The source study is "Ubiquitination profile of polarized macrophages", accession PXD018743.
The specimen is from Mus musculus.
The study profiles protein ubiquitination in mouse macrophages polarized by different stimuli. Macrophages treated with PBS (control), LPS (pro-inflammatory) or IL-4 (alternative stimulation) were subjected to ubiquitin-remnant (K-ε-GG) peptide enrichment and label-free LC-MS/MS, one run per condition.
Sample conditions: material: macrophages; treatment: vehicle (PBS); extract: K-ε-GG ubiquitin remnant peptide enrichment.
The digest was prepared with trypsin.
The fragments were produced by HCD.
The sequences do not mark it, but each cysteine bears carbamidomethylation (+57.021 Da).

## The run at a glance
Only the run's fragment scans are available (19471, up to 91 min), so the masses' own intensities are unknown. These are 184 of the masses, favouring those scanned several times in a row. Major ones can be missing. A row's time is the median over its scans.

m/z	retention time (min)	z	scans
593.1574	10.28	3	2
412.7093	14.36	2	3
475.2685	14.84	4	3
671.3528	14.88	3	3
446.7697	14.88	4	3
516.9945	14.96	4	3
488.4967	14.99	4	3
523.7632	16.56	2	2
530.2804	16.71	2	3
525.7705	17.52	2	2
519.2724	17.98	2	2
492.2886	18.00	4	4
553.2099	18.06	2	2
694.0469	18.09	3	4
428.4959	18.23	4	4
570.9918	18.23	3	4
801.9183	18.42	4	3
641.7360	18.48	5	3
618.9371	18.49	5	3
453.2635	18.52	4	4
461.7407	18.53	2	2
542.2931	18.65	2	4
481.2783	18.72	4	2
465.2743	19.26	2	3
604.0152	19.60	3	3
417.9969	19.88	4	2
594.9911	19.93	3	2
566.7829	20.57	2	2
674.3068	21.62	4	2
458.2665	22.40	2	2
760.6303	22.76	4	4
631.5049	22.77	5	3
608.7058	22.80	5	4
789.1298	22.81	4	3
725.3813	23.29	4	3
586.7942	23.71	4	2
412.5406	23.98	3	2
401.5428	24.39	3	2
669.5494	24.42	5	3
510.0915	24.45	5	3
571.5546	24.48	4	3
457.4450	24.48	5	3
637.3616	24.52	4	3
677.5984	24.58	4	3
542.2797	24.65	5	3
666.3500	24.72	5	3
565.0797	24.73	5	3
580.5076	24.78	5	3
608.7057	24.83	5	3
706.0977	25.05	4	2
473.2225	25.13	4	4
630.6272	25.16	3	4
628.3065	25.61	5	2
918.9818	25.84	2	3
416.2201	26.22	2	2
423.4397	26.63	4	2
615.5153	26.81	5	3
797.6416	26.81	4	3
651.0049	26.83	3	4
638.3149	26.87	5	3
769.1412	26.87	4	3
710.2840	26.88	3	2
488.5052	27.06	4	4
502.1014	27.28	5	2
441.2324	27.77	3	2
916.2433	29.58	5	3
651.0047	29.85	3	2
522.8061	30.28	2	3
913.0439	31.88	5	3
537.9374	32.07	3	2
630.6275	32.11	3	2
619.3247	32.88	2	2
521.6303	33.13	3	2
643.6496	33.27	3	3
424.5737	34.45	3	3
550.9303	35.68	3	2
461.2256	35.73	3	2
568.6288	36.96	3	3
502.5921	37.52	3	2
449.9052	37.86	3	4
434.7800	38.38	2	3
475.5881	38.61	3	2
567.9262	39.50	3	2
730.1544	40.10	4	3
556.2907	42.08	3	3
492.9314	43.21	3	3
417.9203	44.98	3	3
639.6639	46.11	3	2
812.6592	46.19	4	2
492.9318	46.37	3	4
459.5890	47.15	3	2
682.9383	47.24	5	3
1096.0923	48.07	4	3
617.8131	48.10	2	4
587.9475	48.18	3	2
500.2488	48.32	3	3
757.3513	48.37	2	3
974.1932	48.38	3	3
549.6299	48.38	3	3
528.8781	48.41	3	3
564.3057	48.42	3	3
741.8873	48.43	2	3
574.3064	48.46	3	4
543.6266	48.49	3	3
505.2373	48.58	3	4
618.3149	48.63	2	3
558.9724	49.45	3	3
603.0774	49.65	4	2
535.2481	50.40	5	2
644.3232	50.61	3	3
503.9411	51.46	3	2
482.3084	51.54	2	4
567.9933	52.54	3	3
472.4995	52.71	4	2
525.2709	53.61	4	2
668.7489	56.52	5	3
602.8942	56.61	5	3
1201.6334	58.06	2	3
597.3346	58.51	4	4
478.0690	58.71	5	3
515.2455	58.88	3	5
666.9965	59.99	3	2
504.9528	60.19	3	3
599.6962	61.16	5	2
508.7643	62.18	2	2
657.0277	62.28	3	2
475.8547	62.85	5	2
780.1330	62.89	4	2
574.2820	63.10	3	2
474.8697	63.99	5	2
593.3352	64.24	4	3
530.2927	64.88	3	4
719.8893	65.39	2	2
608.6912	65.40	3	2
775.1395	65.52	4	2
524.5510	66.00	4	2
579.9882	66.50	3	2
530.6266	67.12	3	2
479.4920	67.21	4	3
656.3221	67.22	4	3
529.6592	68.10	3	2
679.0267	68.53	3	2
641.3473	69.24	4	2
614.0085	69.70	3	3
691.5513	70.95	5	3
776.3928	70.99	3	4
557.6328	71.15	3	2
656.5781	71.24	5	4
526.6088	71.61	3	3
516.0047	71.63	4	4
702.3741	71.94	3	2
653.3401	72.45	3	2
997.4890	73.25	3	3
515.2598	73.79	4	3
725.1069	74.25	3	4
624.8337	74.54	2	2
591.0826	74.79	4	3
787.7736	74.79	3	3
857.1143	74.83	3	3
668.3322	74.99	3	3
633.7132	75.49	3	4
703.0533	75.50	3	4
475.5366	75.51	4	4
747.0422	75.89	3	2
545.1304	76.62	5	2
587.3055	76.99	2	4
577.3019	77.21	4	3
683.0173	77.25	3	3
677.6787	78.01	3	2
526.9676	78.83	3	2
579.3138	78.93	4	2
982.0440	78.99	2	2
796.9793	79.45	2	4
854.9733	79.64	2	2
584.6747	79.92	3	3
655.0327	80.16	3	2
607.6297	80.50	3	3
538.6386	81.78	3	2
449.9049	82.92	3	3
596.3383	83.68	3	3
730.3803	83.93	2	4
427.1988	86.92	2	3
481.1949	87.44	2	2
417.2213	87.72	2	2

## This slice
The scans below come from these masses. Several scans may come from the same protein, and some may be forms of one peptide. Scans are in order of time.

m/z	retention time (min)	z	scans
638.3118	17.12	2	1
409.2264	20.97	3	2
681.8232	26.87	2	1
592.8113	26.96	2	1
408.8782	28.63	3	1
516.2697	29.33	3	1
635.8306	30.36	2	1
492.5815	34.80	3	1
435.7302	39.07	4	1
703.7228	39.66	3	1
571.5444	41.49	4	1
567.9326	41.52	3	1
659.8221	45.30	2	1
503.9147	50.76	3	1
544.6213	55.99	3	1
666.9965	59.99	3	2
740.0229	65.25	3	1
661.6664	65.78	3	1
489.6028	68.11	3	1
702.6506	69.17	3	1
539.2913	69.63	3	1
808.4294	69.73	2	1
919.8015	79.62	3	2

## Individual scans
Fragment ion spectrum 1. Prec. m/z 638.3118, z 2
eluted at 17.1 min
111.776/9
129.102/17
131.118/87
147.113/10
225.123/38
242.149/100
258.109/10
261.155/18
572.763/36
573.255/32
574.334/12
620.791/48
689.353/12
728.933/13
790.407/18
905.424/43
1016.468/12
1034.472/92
Call: LQEDTDK[GG]ANK (0.99)
Source protein: Nucleoprotein TPR (Tpr, F6ZDS4)
Peak assignments:
y1-H2O	129.102
y1	147.113
b2-NH3	225.123
b2	242.149
int(QE)	258.109
y2	261.155
y9-H2O++	572.763
y9-NH3++	573.255
y4	574.334
y5	689.353
y6	790.407
y7	905.424
y8-H2O	1016.468
y8	1034.472

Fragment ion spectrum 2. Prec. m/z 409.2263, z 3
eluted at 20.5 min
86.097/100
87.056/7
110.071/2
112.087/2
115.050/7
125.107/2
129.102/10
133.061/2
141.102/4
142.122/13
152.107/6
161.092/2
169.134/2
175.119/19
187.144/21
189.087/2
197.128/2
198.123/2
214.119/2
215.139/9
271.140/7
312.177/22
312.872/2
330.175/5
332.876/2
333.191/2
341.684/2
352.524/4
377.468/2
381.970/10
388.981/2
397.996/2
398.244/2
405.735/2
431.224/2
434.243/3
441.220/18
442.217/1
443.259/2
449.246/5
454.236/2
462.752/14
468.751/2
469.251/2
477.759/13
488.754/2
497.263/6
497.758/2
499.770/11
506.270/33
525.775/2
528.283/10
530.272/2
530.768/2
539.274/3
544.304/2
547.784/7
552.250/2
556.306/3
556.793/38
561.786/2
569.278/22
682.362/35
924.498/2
Call: LTSK[GG]LQEHR (0.99)
Source protein: GRB10-interacting GYF protein 2 (Gigyf2, Q6Y7W8)
Peak assignments:
Imm-L/I	86.097
Imm-H	110.071
Imm-R-NH3	112.087
int(TS-CO)	161.092
y1	175.119
a2	187.144
int(TS)	189.087
b2-H2O	197.128
b2	215.139
y2	312.177
int(SK[GG])	330.175
y5++	341.684
int(TSK[GG])	431.224
y3	441.220
int(SK[GG]L)	443.259
y6-NH3++	454.236
y6++	462.752
y7-H2O++	497.263
y7-NH3++	497.758
y7++	506.270
b4	544.304
y8-H2O++	547.784
y4-NH3	552.250
y8++	556.793
y4	569.278
y5	682.362
y6	924.498

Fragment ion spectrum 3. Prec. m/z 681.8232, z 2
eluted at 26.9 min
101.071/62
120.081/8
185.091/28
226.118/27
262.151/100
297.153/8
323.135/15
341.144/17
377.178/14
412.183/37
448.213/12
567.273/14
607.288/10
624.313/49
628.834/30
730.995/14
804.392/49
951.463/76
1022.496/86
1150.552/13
Call: DPQAFNK[GG]ADSR (0.99)
Source protein: DmX-like protein 1 (Dmxl1, Q6PNC0)
Peak assignments:
Imm-Q	101.071
Imm-F	120.081
a2	185.091
int(PQ)	226.118
y2	262.151
int(PQA)	297.153
b3-H2O	323.135
b3	341.144
y3	377.178
b4	412.183
y4	448.213
y9-NH3++	567.273
y10++	624.313
y6	804.392
y7	951.463
y8	1022.496
y9	1150.552

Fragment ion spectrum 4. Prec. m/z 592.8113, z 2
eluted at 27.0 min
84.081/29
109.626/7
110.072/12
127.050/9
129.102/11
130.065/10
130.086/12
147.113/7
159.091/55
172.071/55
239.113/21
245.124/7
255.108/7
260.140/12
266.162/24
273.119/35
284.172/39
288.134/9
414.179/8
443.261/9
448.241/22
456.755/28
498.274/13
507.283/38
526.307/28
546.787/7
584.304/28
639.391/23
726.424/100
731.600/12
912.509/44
Call: GNTWSLK[GG]HK (0.99)
Source protein: Lysosomal acid lipase/cholesteryl ester hydrolase (Lipa, Q9Z0M5)
Peak assignments:
Imm-K-NH3	84.081
Imm-H	110.072
y1-H2O	129.102
y1-NH3	130.086
y1	147.113
Imm-W	159.091
b2	172.071
a3	245.124
b3-H2O	255.108
int(TW-CO)	260.140
y2-H2O	266.162
b3	273.119
y2	284.172
int(TW)	288.134
int(SLK[GG])	443.261
y6-NH3++	448.241
y6++	456.755
y7-H2O++	498.274
y7++	507.283
y3	526.307
prec-NH3++	584.304
y4	639.391
y5	726.424
y6	912.509

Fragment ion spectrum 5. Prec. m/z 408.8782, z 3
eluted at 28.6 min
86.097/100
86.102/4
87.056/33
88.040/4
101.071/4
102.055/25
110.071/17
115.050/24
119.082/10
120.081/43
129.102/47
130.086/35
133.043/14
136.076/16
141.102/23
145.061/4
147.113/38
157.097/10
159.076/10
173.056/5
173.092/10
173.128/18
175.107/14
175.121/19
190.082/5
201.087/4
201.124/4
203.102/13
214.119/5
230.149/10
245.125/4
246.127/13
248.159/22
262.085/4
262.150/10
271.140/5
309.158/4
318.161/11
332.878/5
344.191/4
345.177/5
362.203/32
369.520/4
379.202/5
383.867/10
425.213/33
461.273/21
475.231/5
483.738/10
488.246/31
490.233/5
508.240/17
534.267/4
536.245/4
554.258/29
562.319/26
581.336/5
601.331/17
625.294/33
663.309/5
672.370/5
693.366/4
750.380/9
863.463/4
Call: TK[GG]DGFTVNTK (0.99)
Source protein: Tetratricopeptide repeat domain 13 (Ttc13, A0A1L1SSC7)
Peak assignments:
Imm-N	87.056
Imm-D	88.040
Imm-F	120.081
y1-H2O	129.102
y1-NH3	130.086
y1	147.113
y3-NH3++	173.092
y2-H2O	230.149
y2	248.159
b2	344.191
y3-NH3	345.177
y3	362.203
y4	461.273
y5	562.319
b5	663.309

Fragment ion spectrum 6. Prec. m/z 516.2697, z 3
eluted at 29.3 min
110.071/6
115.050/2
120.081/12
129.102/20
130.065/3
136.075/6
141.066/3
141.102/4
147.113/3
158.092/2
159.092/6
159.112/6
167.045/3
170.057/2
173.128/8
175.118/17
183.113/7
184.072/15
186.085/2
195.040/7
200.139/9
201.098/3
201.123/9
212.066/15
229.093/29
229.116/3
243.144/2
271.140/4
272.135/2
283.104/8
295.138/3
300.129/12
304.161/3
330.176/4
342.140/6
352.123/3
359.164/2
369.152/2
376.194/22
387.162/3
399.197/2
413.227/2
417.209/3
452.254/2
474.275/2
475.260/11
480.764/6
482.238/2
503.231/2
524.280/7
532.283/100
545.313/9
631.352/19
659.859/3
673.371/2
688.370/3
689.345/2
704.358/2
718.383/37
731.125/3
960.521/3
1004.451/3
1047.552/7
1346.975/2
Call: NNASLSK[GG]SVGVSNR (0.99)
Source protein: GRB10-interacting GYF protein 2 (Gigyf2, Q6Y7W8)
Peak assignments:
y1-NH3	158.092
int(SL-CO)	173.128
y1	175.118
int(SL-H2O)	183.113
int(NA)	186.085
a2	201.098
int(SL)	201.123
b2-NH3	212.066
b2	229.093
a3	272.135
b3-NH3	283.104
b3	300.129
int(SK[GG])	330.176
y3-NH3	359.164
b4-H2O	369.152
y3	376.194
b4	387.162
int(SK[GG]S-H2O)	399.197
int(SK[GG]S)	417.209
y4	475.260
y8++	480.764
b5-H2O	482.238
y9++	524.280
y5	532.283
y6	631.352
y12++	659.859
y7	718.383
y8	960.521
y9	1047.552

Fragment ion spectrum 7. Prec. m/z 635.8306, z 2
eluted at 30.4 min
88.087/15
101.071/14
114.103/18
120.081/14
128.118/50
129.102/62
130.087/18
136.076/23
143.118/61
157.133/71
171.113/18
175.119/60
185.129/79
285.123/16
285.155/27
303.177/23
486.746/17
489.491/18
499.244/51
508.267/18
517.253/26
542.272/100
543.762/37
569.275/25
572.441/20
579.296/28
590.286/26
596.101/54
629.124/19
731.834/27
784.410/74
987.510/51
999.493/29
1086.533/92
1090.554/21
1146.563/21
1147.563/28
Call: LASSQK[GG]GFYR (0.99)
Source protein: Lysosomal alpha-mannosidase (Man2b1, O09159)
Peak assignments:
Imm-Q	101.071
Imm-F	120.081
Imm-Y	136.076
a2	157.133
y1	175.119
b2	185.129
y4	542.272
y5	784.410
y7	999.493
y8	1086.533

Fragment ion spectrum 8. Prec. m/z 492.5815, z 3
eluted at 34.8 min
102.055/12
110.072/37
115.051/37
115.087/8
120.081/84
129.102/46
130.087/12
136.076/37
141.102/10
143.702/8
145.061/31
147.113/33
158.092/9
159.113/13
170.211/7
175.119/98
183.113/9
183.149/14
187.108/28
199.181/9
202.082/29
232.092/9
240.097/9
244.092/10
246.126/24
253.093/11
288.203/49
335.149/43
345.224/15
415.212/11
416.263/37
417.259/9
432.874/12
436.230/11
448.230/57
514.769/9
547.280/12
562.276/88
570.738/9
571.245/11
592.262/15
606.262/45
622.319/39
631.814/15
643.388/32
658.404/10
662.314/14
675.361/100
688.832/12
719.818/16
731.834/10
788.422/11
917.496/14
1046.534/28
Call: VSNEEK[GG]LNLCR (0.99)
Source protein: Gamma-secretase subunit PEN-2 (Psenen, Q9CQR7)
Peak assignments:
Imm-E	102.055
y1-NH3	158.092
a2	159.113
y1	175.119
b2	187.108
y2	335.149
y3	448.230
y7-H2O++	514.769
y4	562.276
y5	675.361
y10++	688.832
y6	917.496
y7	1046.534

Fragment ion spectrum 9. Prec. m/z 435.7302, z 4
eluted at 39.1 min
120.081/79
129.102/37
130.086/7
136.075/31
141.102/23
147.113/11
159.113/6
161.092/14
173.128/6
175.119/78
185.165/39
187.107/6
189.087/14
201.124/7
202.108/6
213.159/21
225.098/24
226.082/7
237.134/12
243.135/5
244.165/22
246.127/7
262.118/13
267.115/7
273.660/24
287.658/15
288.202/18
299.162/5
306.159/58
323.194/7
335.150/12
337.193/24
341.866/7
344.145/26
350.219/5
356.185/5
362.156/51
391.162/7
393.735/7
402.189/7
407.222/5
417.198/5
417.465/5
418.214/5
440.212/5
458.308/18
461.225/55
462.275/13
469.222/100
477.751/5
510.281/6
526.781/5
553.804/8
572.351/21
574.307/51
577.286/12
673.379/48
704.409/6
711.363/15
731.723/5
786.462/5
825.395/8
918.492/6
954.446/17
Call: SHHVLVIENK[GG]YMR (0.99)
Source protein: Lysosomal alpha-mannosidase (Man2b1, O09159)
Peak assignments:
Imm-Y	136.075
y1	175.119
int(VL-CO)	185.165
int(VL)	213.159
b2	225.098
int(HV)	237.134
int(IE)	243.135
b5++	287.658
y2	306.159
b6++	337.193
b3-H2O	344.145
int(HVL)	350.219
y4++	356.185
b3	362.156
b7++	393.735
b4	461.225
y3	469.222
b5	574.307
b6	673.379
y4	711.363
b7	786.462
y5	825.395
y6	954.446

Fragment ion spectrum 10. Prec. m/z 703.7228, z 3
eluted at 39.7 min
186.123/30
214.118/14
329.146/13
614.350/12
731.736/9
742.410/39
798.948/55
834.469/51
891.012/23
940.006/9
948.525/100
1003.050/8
Call: NVDLAIQQGK[GG]QRPTGLTR (0.90)
Source protein: DmX-like protein 1 (Dmxl1, Q6PNC0)
Peak assignments:
a2	186.123
b2	214.118
b3	329.146
y10++	614.350
y12++	742.410
y13++	798.948
y14++	834.469
y15++	891.012
y16-NH3++	940.006
y16++	948.525

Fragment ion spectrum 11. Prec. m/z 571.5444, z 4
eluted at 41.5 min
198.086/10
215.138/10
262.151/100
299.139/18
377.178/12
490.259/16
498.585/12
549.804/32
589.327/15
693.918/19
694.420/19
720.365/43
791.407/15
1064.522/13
Call: K[GG]ESGHSLKSSLSHAMVIDSR (0.50); or KESGHSLK[GG]SSLSHAMVIDSR (0.40)
The doubt is over which residue is modified.
Source protein: Sorting and assembly machinery component 50 homolog (Samm50, Q8BGH2)
Peak assignments for the leading candidate:
y2	262.151
y3	377.178
y4	490.259
y5	589.327
y6	720.365
y7	791.407

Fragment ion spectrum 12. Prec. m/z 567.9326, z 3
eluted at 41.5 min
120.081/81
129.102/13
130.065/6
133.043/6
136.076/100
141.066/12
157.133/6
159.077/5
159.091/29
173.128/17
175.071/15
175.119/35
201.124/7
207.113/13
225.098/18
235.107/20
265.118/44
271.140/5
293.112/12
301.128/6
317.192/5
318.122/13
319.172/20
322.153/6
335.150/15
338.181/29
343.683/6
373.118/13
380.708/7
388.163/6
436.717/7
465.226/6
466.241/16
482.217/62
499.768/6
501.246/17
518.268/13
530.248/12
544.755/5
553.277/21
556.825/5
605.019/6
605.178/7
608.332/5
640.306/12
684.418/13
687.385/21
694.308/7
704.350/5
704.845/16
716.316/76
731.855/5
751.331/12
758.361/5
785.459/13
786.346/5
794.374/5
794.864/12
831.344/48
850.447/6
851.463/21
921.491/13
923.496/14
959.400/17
Call: LSHYK[GG]QN[Deamidated]FSFCR (0.90)
Source protein: Lysosomal alpha-mannosidase (Man2b1, O09159)
Peak assignments:
Imm-F	120.081
Imm-C(cam)	133.043
Imm-Y	136.076
a2	173.128
y1	175.119
b2	201.124
int(FS-CO)	207.113
int(SH)	225.098
int(FS)	235.107
int(HY)	301.128
y2-NH3	318.122
y2	335.150
b3	338.181
int(SHY)	388.163
y3	482.217
b4	501.246
y5	716.316
y10++	751.331
y11-NH3++	786.346
y6	831.344
y7	959.400

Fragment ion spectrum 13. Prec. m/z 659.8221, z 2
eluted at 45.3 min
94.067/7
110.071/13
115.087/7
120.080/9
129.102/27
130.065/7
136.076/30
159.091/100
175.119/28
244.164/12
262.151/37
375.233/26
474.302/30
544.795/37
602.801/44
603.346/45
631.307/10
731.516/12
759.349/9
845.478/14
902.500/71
Call: DDWGK[GG]EVISR (0.99)
Source protein: Lysosomal alpha-mannosidase (Man2b1, O09159)
Peak assignments:
Imm-W	159.091
y1	175.119
y2	262.151
y3	375.233
y4	474.302
y8++	544.795
y5	603.346
y6	845.478
y7	902.500

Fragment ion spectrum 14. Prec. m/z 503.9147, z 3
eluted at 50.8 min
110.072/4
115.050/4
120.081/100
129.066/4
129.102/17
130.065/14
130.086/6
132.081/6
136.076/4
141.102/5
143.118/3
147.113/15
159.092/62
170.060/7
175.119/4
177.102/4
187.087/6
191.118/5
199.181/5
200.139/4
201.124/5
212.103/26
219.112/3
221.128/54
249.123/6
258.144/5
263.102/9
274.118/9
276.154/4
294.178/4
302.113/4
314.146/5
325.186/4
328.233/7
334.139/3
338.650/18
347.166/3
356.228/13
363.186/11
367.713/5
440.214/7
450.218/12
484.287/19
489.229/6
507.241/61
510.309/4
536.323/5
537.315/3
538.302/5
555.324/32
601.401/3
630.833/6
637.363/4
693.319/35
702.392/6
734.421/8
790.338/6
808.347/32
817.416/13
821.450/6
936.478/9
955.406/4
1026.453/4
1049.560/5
Call: K[GG]LQAFDWGSSEK (0.99)
Source protein: Lysosomal acid lipase/cholesteryl ester hydrolase (Lipa, Q9Z0M5)
Peak assignments:
Imm-F	120.081
y1-H2O	129.102
y1-NH3	130.086
y1	147.113
Imm-W	159.092
int(AF-CO)	191.118
int(AF)	219.112
y2-H2O	258.144
int(FD)	263.102
int(DW-CO)	274.118
y2	276.154
int(DW)	302.113
a2	328.233
int(AFD)	334.139
y6-NH3++	338.650
y6++	347.166
b2	356.228
y3	363.186
y4	450.218
b3	484.287
y5-H2O	489.229
y5	507.241
b4-H2O	537.315
b4-NH3	538.302
b4	555.324
y6	693.319
b5	702.392
y7-H2O	790.338
y7	808.347
b6	817.416
y8	955.406
y9	1026.453

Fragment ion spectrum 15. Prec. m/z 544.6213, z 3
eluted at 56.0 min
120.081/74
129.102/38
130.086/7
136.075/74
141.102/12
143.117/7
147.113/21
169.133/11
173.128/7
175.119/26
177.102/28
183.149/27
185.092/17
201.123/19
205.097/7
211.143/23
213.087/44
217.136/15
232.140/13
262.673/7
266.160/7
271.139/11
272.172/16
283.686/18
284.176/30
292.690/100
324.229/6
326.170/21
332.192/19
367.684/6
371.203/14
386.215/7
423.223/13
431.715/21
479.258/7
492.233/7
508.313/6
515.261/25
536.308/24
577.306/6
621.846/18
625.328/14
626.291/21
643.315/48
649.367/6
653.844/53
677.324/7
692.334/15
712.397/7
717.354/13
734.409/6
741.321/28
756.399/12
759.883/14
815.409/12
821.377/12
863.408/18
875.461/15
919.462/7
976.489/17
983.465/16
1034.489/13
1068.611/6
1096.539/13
Call: LPDPLLK[GG]DM[Oxidation]FGQK (0.99)
Source protein: Lysosomal acid lipase/cholesteryl ester hydrolase (Lipa, Q9Z0M5)
Peak assignments:
Imm-F	120.081
y1-H2O	129.102
y1-NH3	130.086
y1	147.113
a2	183.149
b2	211.143
int(PLL)	324.229
b3	326.170
y3	332.192
b4	423.223
y4	479.258
y7++	492.233
a5	508.313
b5	536.308
b9++	577.306
y10-CH4SO++	621.846
y5	626.291
y10++	653.844
y6-CH4SO	677.324
y6	741.321
y12++	759.883
y7-CH4SO	919.462
y7	983.465
y8	1096.539

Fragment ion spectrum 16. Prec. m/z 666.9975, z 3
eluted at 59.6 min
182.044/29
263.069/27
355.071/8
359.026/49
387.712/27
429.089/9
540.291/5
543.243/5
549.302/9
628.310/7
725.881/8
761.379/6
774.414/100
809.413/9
Call: DM[Oxidation]FGQK[GG]QFLPQSAMLK (0.60); or something unlisted (0.40)
Source protein: Lysosomal acid lipase/cholesteryl ester hydrolase (Lipa, Q9Z0M5), if the peptide is right
Peak assignments:
b2	263.069
y7++	387.712
y5	549.302
int(PQSAML)	628.310
y7	774.414

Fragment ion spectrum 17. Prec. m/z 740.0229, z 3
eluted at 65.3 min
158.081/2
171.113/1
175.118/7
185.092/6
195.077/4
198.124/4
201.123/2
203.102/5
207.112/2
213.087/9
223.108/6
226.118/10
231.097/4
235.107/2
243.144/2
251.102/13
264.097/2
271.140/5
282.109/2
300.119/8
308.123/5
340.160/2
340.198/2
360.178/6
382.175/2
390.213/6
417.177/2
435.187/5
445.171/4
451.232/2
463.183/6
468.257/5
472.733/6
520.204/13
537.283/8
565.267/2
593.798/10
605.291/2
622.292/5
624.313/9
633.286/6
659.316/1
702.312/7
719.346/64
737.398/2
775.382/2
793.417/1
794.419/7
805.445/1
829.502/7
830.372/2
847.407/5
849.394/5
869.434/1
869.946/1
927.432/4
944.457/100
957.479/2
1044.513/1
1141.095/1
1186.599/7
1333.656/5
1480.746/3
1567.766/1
Call: ETSYGLSFFK[GG]PQPGNFER (0.99)
Source protein: Sorting and assembly machinery component 50 homolog (Samm50, Q8BGH2)
Peak assignments:
int(GL)	171.113
y1	175.118
int(LS)	201.123
a2	203.102
int(SF-CO)	207.112
b2-H2O	213.087
int(SY-CO)	223.108
y3++	226.118
b2	231.097
int(SF)	235.107
int(SY)	251.102
b3-H2O	300.119
int(SYG)	308.123
int(K[GG]P)	340.198
y6++	360.178
int(SFF)	382.175
int(FK[GG])	390.213
y3	451.232
b4-H2O	463.183
int(K[GG]PQ)	468.257
y8++	472.733
b5-H2O	520.204
int(FFK[GG])	537.283
y4	565.267
y9++	593.798
y5	622.292
int(SFFK[GG])	624.313
b6-H2O	633.286
y6-NH3	702.312
y6	719.346
y12-H2O++	775.382
y7-NH3	830.372
y7	847.407
y14++	869.434
y8-NH3	927.432
y8	944.457
y9	1186.599
y10	1333.656
y11	1480.746
y12	1567.766

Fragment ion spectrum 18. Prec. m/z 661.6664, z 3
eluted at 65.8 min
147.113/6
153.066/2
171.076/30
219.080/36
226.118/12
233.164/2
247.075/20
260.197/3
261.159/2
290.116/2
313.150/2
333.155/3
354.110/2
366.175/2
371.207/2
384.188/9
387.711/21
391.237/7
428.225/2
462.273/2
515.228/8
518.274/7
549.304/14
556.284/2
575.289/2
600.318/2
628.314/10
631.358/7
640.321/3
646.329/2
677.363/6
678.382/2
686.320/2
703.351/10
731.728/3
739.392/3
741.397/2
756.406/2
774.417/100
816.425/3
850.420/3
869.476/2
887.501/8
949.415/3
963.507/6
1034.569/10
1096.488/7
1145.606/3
Call: DMFGQK[GG]QFLPQSAMLK (0.99)
Source protein: Lysosomal acid lipase/cholesteryl ester hydrolase (Lipa, Q9Z0M5)
Peak assignments:
y1	147.113
a2	219.080
int(PQ)	226.118
int(FL-CO)	233.164
b2	247.075
y2	260.197
int(FL)	261.159
int(SAM)	290.116
int(PQS)	313.150
int(FGQ)	333.155
int(PQSA)	384.188
y7++	387.711
y3	391.237
int(GQK[GG])	428.225
y4	462.273
int(PQSAM)	515.228
int(K[GG]QF)	518.274
y5	549.304
int(GQK[GG]Q)	556.284
int(FGQK[GG])	575.289
int(PQSAML)	628.314
int(K[GG]QFL)	631.358
int(QK[GG]QF)	646.329
y6	677.363
y7-H2O	756.406
y7	774.417
y8	887.501
b7	949.415
y9	1034.569
b8	1096.488
y10-NH3	1145.606

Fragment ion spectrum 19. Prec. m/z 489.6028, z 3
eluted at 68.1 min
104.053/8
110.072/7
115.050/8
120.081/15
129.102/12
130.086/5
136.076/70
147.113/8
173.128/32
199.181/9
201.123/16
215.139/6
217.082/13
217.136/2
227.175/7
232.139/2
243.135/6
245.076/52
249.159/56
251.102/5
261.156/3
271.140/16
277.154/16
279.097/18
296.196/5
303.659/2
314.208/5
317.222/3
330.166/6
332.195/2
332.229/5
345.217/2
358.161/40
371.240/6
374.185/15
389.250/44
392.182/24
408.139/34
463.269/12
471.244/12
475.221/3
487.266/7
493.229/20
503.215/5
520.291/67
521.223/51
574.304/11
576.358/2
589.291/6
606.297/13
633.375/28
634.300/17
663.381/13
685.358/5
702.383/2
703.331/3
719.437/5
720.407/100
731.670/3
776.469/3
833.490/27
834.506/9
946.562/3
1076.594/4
Call: LYDEIISLMK[GG]K (0.99)
Source protein: Lysosomal acid lipase/cholesteryl ester hydrolase (Lipa, Q9Z0M5)
Peak assignments:
Imm-M	104.053
y1-H2O	129.102
y1-NH3	130.086
Imm-Y	136.076
y1	147.113
int(IS-CO)	173.128
int(II-CO)	199.181
int(IS)	201.123
int(EI-CO)	215.139
int(DE-CO)	217.082
int(II)	227.175
int(EI)	243.135
int(DE)	245.076
a2	249.159
int(YD-CO)	251.102
b2	277.154
int(YD)	279.097
int(IIS-H2O)	296.196
int(IIS)	314.208
int(DEI)	358.161
y2-H2O	371.240
int(MK[GG])	374.185
y2	389.250
b3	392.182
int(YDE)	408.139
int(DEII)	471.244
int(LMK[GG])	487.266
a4	493.229
b4-H2O	503.215
y3	520.291
b4	521.223
int(SLMK[GG])	574.304
y4	633.375
y5	720.407
y6	833.490

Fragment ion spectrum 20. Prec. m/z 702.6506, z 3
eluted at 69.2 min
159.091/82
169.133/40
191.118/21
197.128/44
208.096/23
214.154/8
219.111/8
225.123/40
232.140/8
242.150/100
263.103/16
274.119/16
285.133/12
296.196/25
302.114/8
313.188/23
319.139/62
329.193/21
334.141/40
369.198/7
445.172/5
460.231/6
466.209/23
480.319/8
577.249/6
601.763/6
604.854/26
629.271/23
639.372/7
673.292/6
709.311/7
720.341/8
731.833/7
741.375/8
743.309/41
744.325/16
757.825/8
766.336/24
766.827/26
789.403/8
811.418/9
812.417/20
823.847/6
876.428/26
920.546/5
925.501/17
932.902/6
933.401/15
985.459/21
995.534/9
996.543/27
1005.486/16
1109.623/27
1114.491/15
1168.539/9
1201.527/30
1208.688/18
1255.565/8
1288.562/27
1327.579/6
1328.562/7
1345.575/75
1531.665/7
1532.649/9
Call: LQAFDWGSSEK[GG]NYFHY (0.99)
Source protein: Lysosomal acid lipase/cholesteryl ester hydrolase (Lipa, Q9Z0M5)
Peak assignments:
Imm-W	159.091
int(AF-CO)	191.118
a2	214.154
int(AF)	219.111
b2-NH3	225.123
b2	242.150
int(FD)	263.103
int(DW-CO)	274.119
int(FH)	285.133
int(DW)	302.114
b3	313.188
y2	319.139
int(AFD)	334.141
y3	466.209
y4	629.271
y10++	673.292
y5	743.309
b6-NH3	744.325
y11-NH3++	757.825
y11++	766.336
y12++	823.847
y14++	932.902
y6	985.459
y7	1114.491
y8	1201.527
y9	1288.562
y10-H2O	1327.579
y10-NH3	1328.562
y10	1345.575
y11	1531.665

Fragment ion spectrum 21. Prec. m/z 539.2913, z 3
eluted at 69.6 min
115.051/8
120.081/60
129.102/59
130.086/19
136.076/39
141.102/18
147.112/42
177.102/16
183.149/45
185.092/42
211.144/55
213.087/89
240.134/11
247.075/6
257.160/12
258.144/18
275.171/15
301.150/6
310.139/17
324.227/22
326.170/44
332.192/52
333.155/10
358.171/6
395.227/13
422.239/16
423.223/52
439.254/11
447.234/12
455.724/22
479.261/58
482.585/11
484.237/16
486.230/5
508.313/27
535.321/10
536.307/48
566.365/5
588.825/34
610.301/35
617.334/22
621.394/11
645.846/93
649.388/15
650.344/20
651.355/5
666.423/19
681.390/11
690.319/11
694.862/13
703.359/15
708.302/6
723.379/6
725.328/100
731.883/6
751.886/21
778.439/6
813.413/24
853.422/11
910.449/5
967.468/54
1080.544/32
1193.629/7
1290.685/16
Compared with scan 15, the neutral mass is about 15.99 Da lighter. Recurring here: that scan's b2, b3, b4, b5, y1, y3 and y4. Moved by the same mass, divided by the ion's charge: scan 15's y5 to 610.301, y6 to 725.328, y7 to 967.468, y7++ to 484.237, y8 to 1080.544.
Call: LPDPLLK[GG]DMFGQK (0.90)
Source protein: Lysosomal acid lipase/cholesteryl ester hydrolase (Lipa, Q9Z0M5)
Peak assignments:
Imm-F	120.081
y1-H2O	129.102
y1-NH3	130.086
y1	147.112
a2	183.149
int(PD-CO)	185.092
b2	211.144
int(PD)	213.087
y4++	240.134
int(DM)	247.075
y2-H2O	257.160
y2-NH3	258.144
y2	275.171
int(PDP)	310.139
int(PLL)	324.227
b3	326.170
y3	332.192
int(FGQ)	333.155
int(K[GG]D)	358.171
a4	395.227
b4	423.223
int(DPLL)	439.254
y4	479.261
y7++	484.237
a5	508.313
b5	536.307
int(PLLK[GG])	566.365
y5	610.301
a6	621.394
y10++	645.846
b6	649.388
int(PLLK[GG]D)	681.390
y11++	703.359
y6-NH3	708.302
y6	725.328
y12++	751.886
int(PDPLLK[GG])	778.439
y7	967.468
y8	1080.544
y9	1193.629
y10	1290.685

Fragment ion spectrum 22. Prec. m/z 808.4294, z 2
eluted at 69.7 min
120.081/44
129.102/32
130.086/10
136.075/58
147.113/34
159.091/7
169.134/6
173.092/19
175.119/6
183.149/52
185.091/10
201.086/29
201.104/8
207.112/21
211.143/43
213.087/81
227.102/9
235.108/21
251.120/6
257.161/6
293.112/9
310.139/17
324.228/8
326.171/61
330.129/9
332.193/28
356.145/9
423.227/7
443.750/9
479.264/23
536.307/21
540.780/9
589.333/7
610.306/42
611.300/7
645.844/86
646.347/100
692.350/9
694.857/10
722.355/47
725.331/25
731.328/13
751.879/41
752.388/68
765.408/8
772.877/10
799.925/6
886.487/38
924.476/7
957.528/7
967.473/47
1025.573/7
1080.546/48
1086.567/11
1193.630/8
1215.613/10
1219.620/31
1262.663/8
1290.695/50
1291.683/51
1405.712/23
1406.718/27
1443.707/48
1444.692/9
The same neutral mass as scan 21, in a different charge state and at about the same time. Recurring here: that scan's y5, y6, y7, y8, y9, y10, y10++ and y12++.
Call: LPDPLLK[GG]DMFGQK (0.99)
Source protein: Lysosomal acid lipase/cholesteryl ester hydrolase (Lipa, Q9Z0M5)
Peak assignments:
Imm-F	120.081
y1-H2O	129.102
y1-NH3	130.086
y1	147.113
a2	183.149
int(PD-CO)	185.091
b2	211.143
int(PD)	213.087
y2-H2O	257.161
int(PDP)	310.139
int(PLL)	324.228
b3	326.171
y3	332.193
b4	423.227
y4	479.264
b5	536.307
y8++	540.780
y5	610.306
y10++	645.844
y10++ isotope	646.347
y11-NH3++	694.857
y6	725.331
y12++	751.879
y12++ isotope	752.388
prec-NH3++	799.925
y7	967.473
y8	1080.546
y9	1193.630
y10	1290.695
y11	1405.712
y11 isotope	1406.718

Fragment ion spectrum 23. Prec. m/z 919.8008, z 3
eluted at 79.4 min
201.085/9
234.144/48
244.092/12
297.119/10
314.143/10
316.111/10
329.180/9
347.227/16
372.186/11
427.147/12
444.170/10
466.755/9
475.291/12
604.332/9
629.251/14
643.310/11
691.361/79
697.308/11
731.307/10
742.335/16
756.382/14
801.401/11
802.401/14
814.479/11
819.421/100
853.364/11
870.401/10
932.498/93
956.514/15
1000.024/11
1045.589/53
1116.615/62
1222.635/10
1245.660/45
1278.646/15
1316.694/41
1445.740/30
Call: GQQDEALQSLK[GG]EAEALIQSEQLSK (0.99)
Source protein: Antiviral innate immune response effector IFIT1 (Ifit1, Q64282)
Peak assignments:
int(EA)	201.085
y2	234.144
int(QD)	244.092
b3-NH3	297.119
b3	314.143
int(DEA)	316.111
int(LQS)	329.180
y3	347.227
int(K[GG]E)	372.186
int(QDEA)	444.170
y8++	466.755
y4	475.291
y5	604.332
b6	629.251
y6	691.361
b7	742.335
y7-H2O	801.401
y7-NH3	802.401
y7	819.421
b8-NH3	853.364
b8	870.401
y8	932.498
y17-NH3++	1000.024
y9	1045.589
y10	1116.615
y21++	1222.635
y11	1245.660
y12	1316.694
y13	1445.740

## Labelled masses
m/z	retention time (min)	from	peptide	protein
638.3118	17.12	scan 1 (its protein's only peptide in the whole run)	LQEDTDK[GG]ANK	Tpr (rests on one peptide)
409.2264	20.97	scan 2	LTSK[GG]LQEHR	Gigyf2
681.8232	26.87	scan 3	DPQAFNK[GG]ADSR	Dmxl1
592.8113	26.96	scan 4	GNTWSLK[GG]HK	Lipa
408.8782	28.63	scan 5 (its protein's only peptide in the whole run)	TK[GG]DGFTVNTK	Ttc13 (rests on one peptide)
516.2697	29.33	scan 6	NNASLSK[GG]SVGVSNR	Gigyf2
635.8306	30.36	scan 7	LASSQK[GG]GFYR	Man2b1
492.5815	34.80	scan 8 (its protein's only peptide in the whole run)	VSNEEK[GG]LNLCR	Psenen (rests on one peptide)
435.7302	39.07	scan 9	SHHVLVIENK[GG]YMR	Man2b1
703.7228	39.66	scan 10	NVDLAIQQGK[GG]QRPTGLTR	Dmxl1
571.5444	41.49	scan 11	K[GG]ESGHSLKSSLSHAMVIDSR (site uncertain)	Samm50
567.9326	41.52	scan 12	LSHYK[GG]QN[Deamidated]FSFCR	Man2b1
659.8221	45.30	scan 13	DDWGK[GG]EVISR	Man2b1
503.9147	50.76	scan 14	K[GG]LQAFDWGSSEK	Lipa
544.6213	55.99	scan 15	LPDPLLK[GG]DM[Oxidation]FGQK	Lipa
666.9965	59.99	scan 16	DM[Oxidation]FGQK[GG]QFLPQSAMLK (uncertain)	Lipa, if the peptide is right
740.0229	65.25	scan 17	ETSYGLSFFK[GG]PQPGNFER	Samm50
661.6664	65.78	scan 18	DMFGQK[GG]QFLPQSAMLK	Lipa
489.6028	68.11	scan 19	LYDEIISLMK[GG]K	Lipa
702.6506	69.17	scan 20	LQAFDWGSSEK[GG]NYFHY	Lipa
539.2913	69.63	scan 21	LPDPLLK[GG]DMFGQK	Lipa
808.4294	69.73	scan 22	LPDPLLK[GG]DMFGQK	Lipa
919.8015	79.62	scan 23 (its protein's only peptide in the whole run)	GQQDEALQSLK[GG]EAEALIQSEQLSK	Ifit1 (rests on one peptide)

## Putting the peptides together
- Scans 2 and 6: 2 peptides of GRB10-interacting GYF protein 2 (Gigyf2, Q6Y7W8). These scans cover residues 513-521 and 1103-1116 of its 1291 residues.
- Scans 3 and 10: 2 peptides of DmX-like protein 1 (Dmxl1, Q6PNC0). These scans cover residues 552-569 and 1383-1393 of its 3013 residues.
- Scans 4, 14, 15, 18, 19, 20, 21 and 22: 6 peptides of Lysosomal acid lipase/cholesteryl ester hydrolase (Lipa, Q9Z0M5). These scans cover residues 120-128, 217-239, 302-318 and 385-395 of its 397 residues. Scan 16 may belong here too.
- Scans 7, 9, 12 and 13: 4 peptides of Lysosomal alpha-mannosidase (Man2b1, O09159). These scans cover residues 299-308, 483-494, 602-614 and 724-733 of its 1013 residues.
- Scans 11 and 17: 2 peptides of Sorting and assembly machinery component 50 homolog (Samm50, Q8BGH2). These scans cover residues 169-186 and 248-267 of its 469 residues.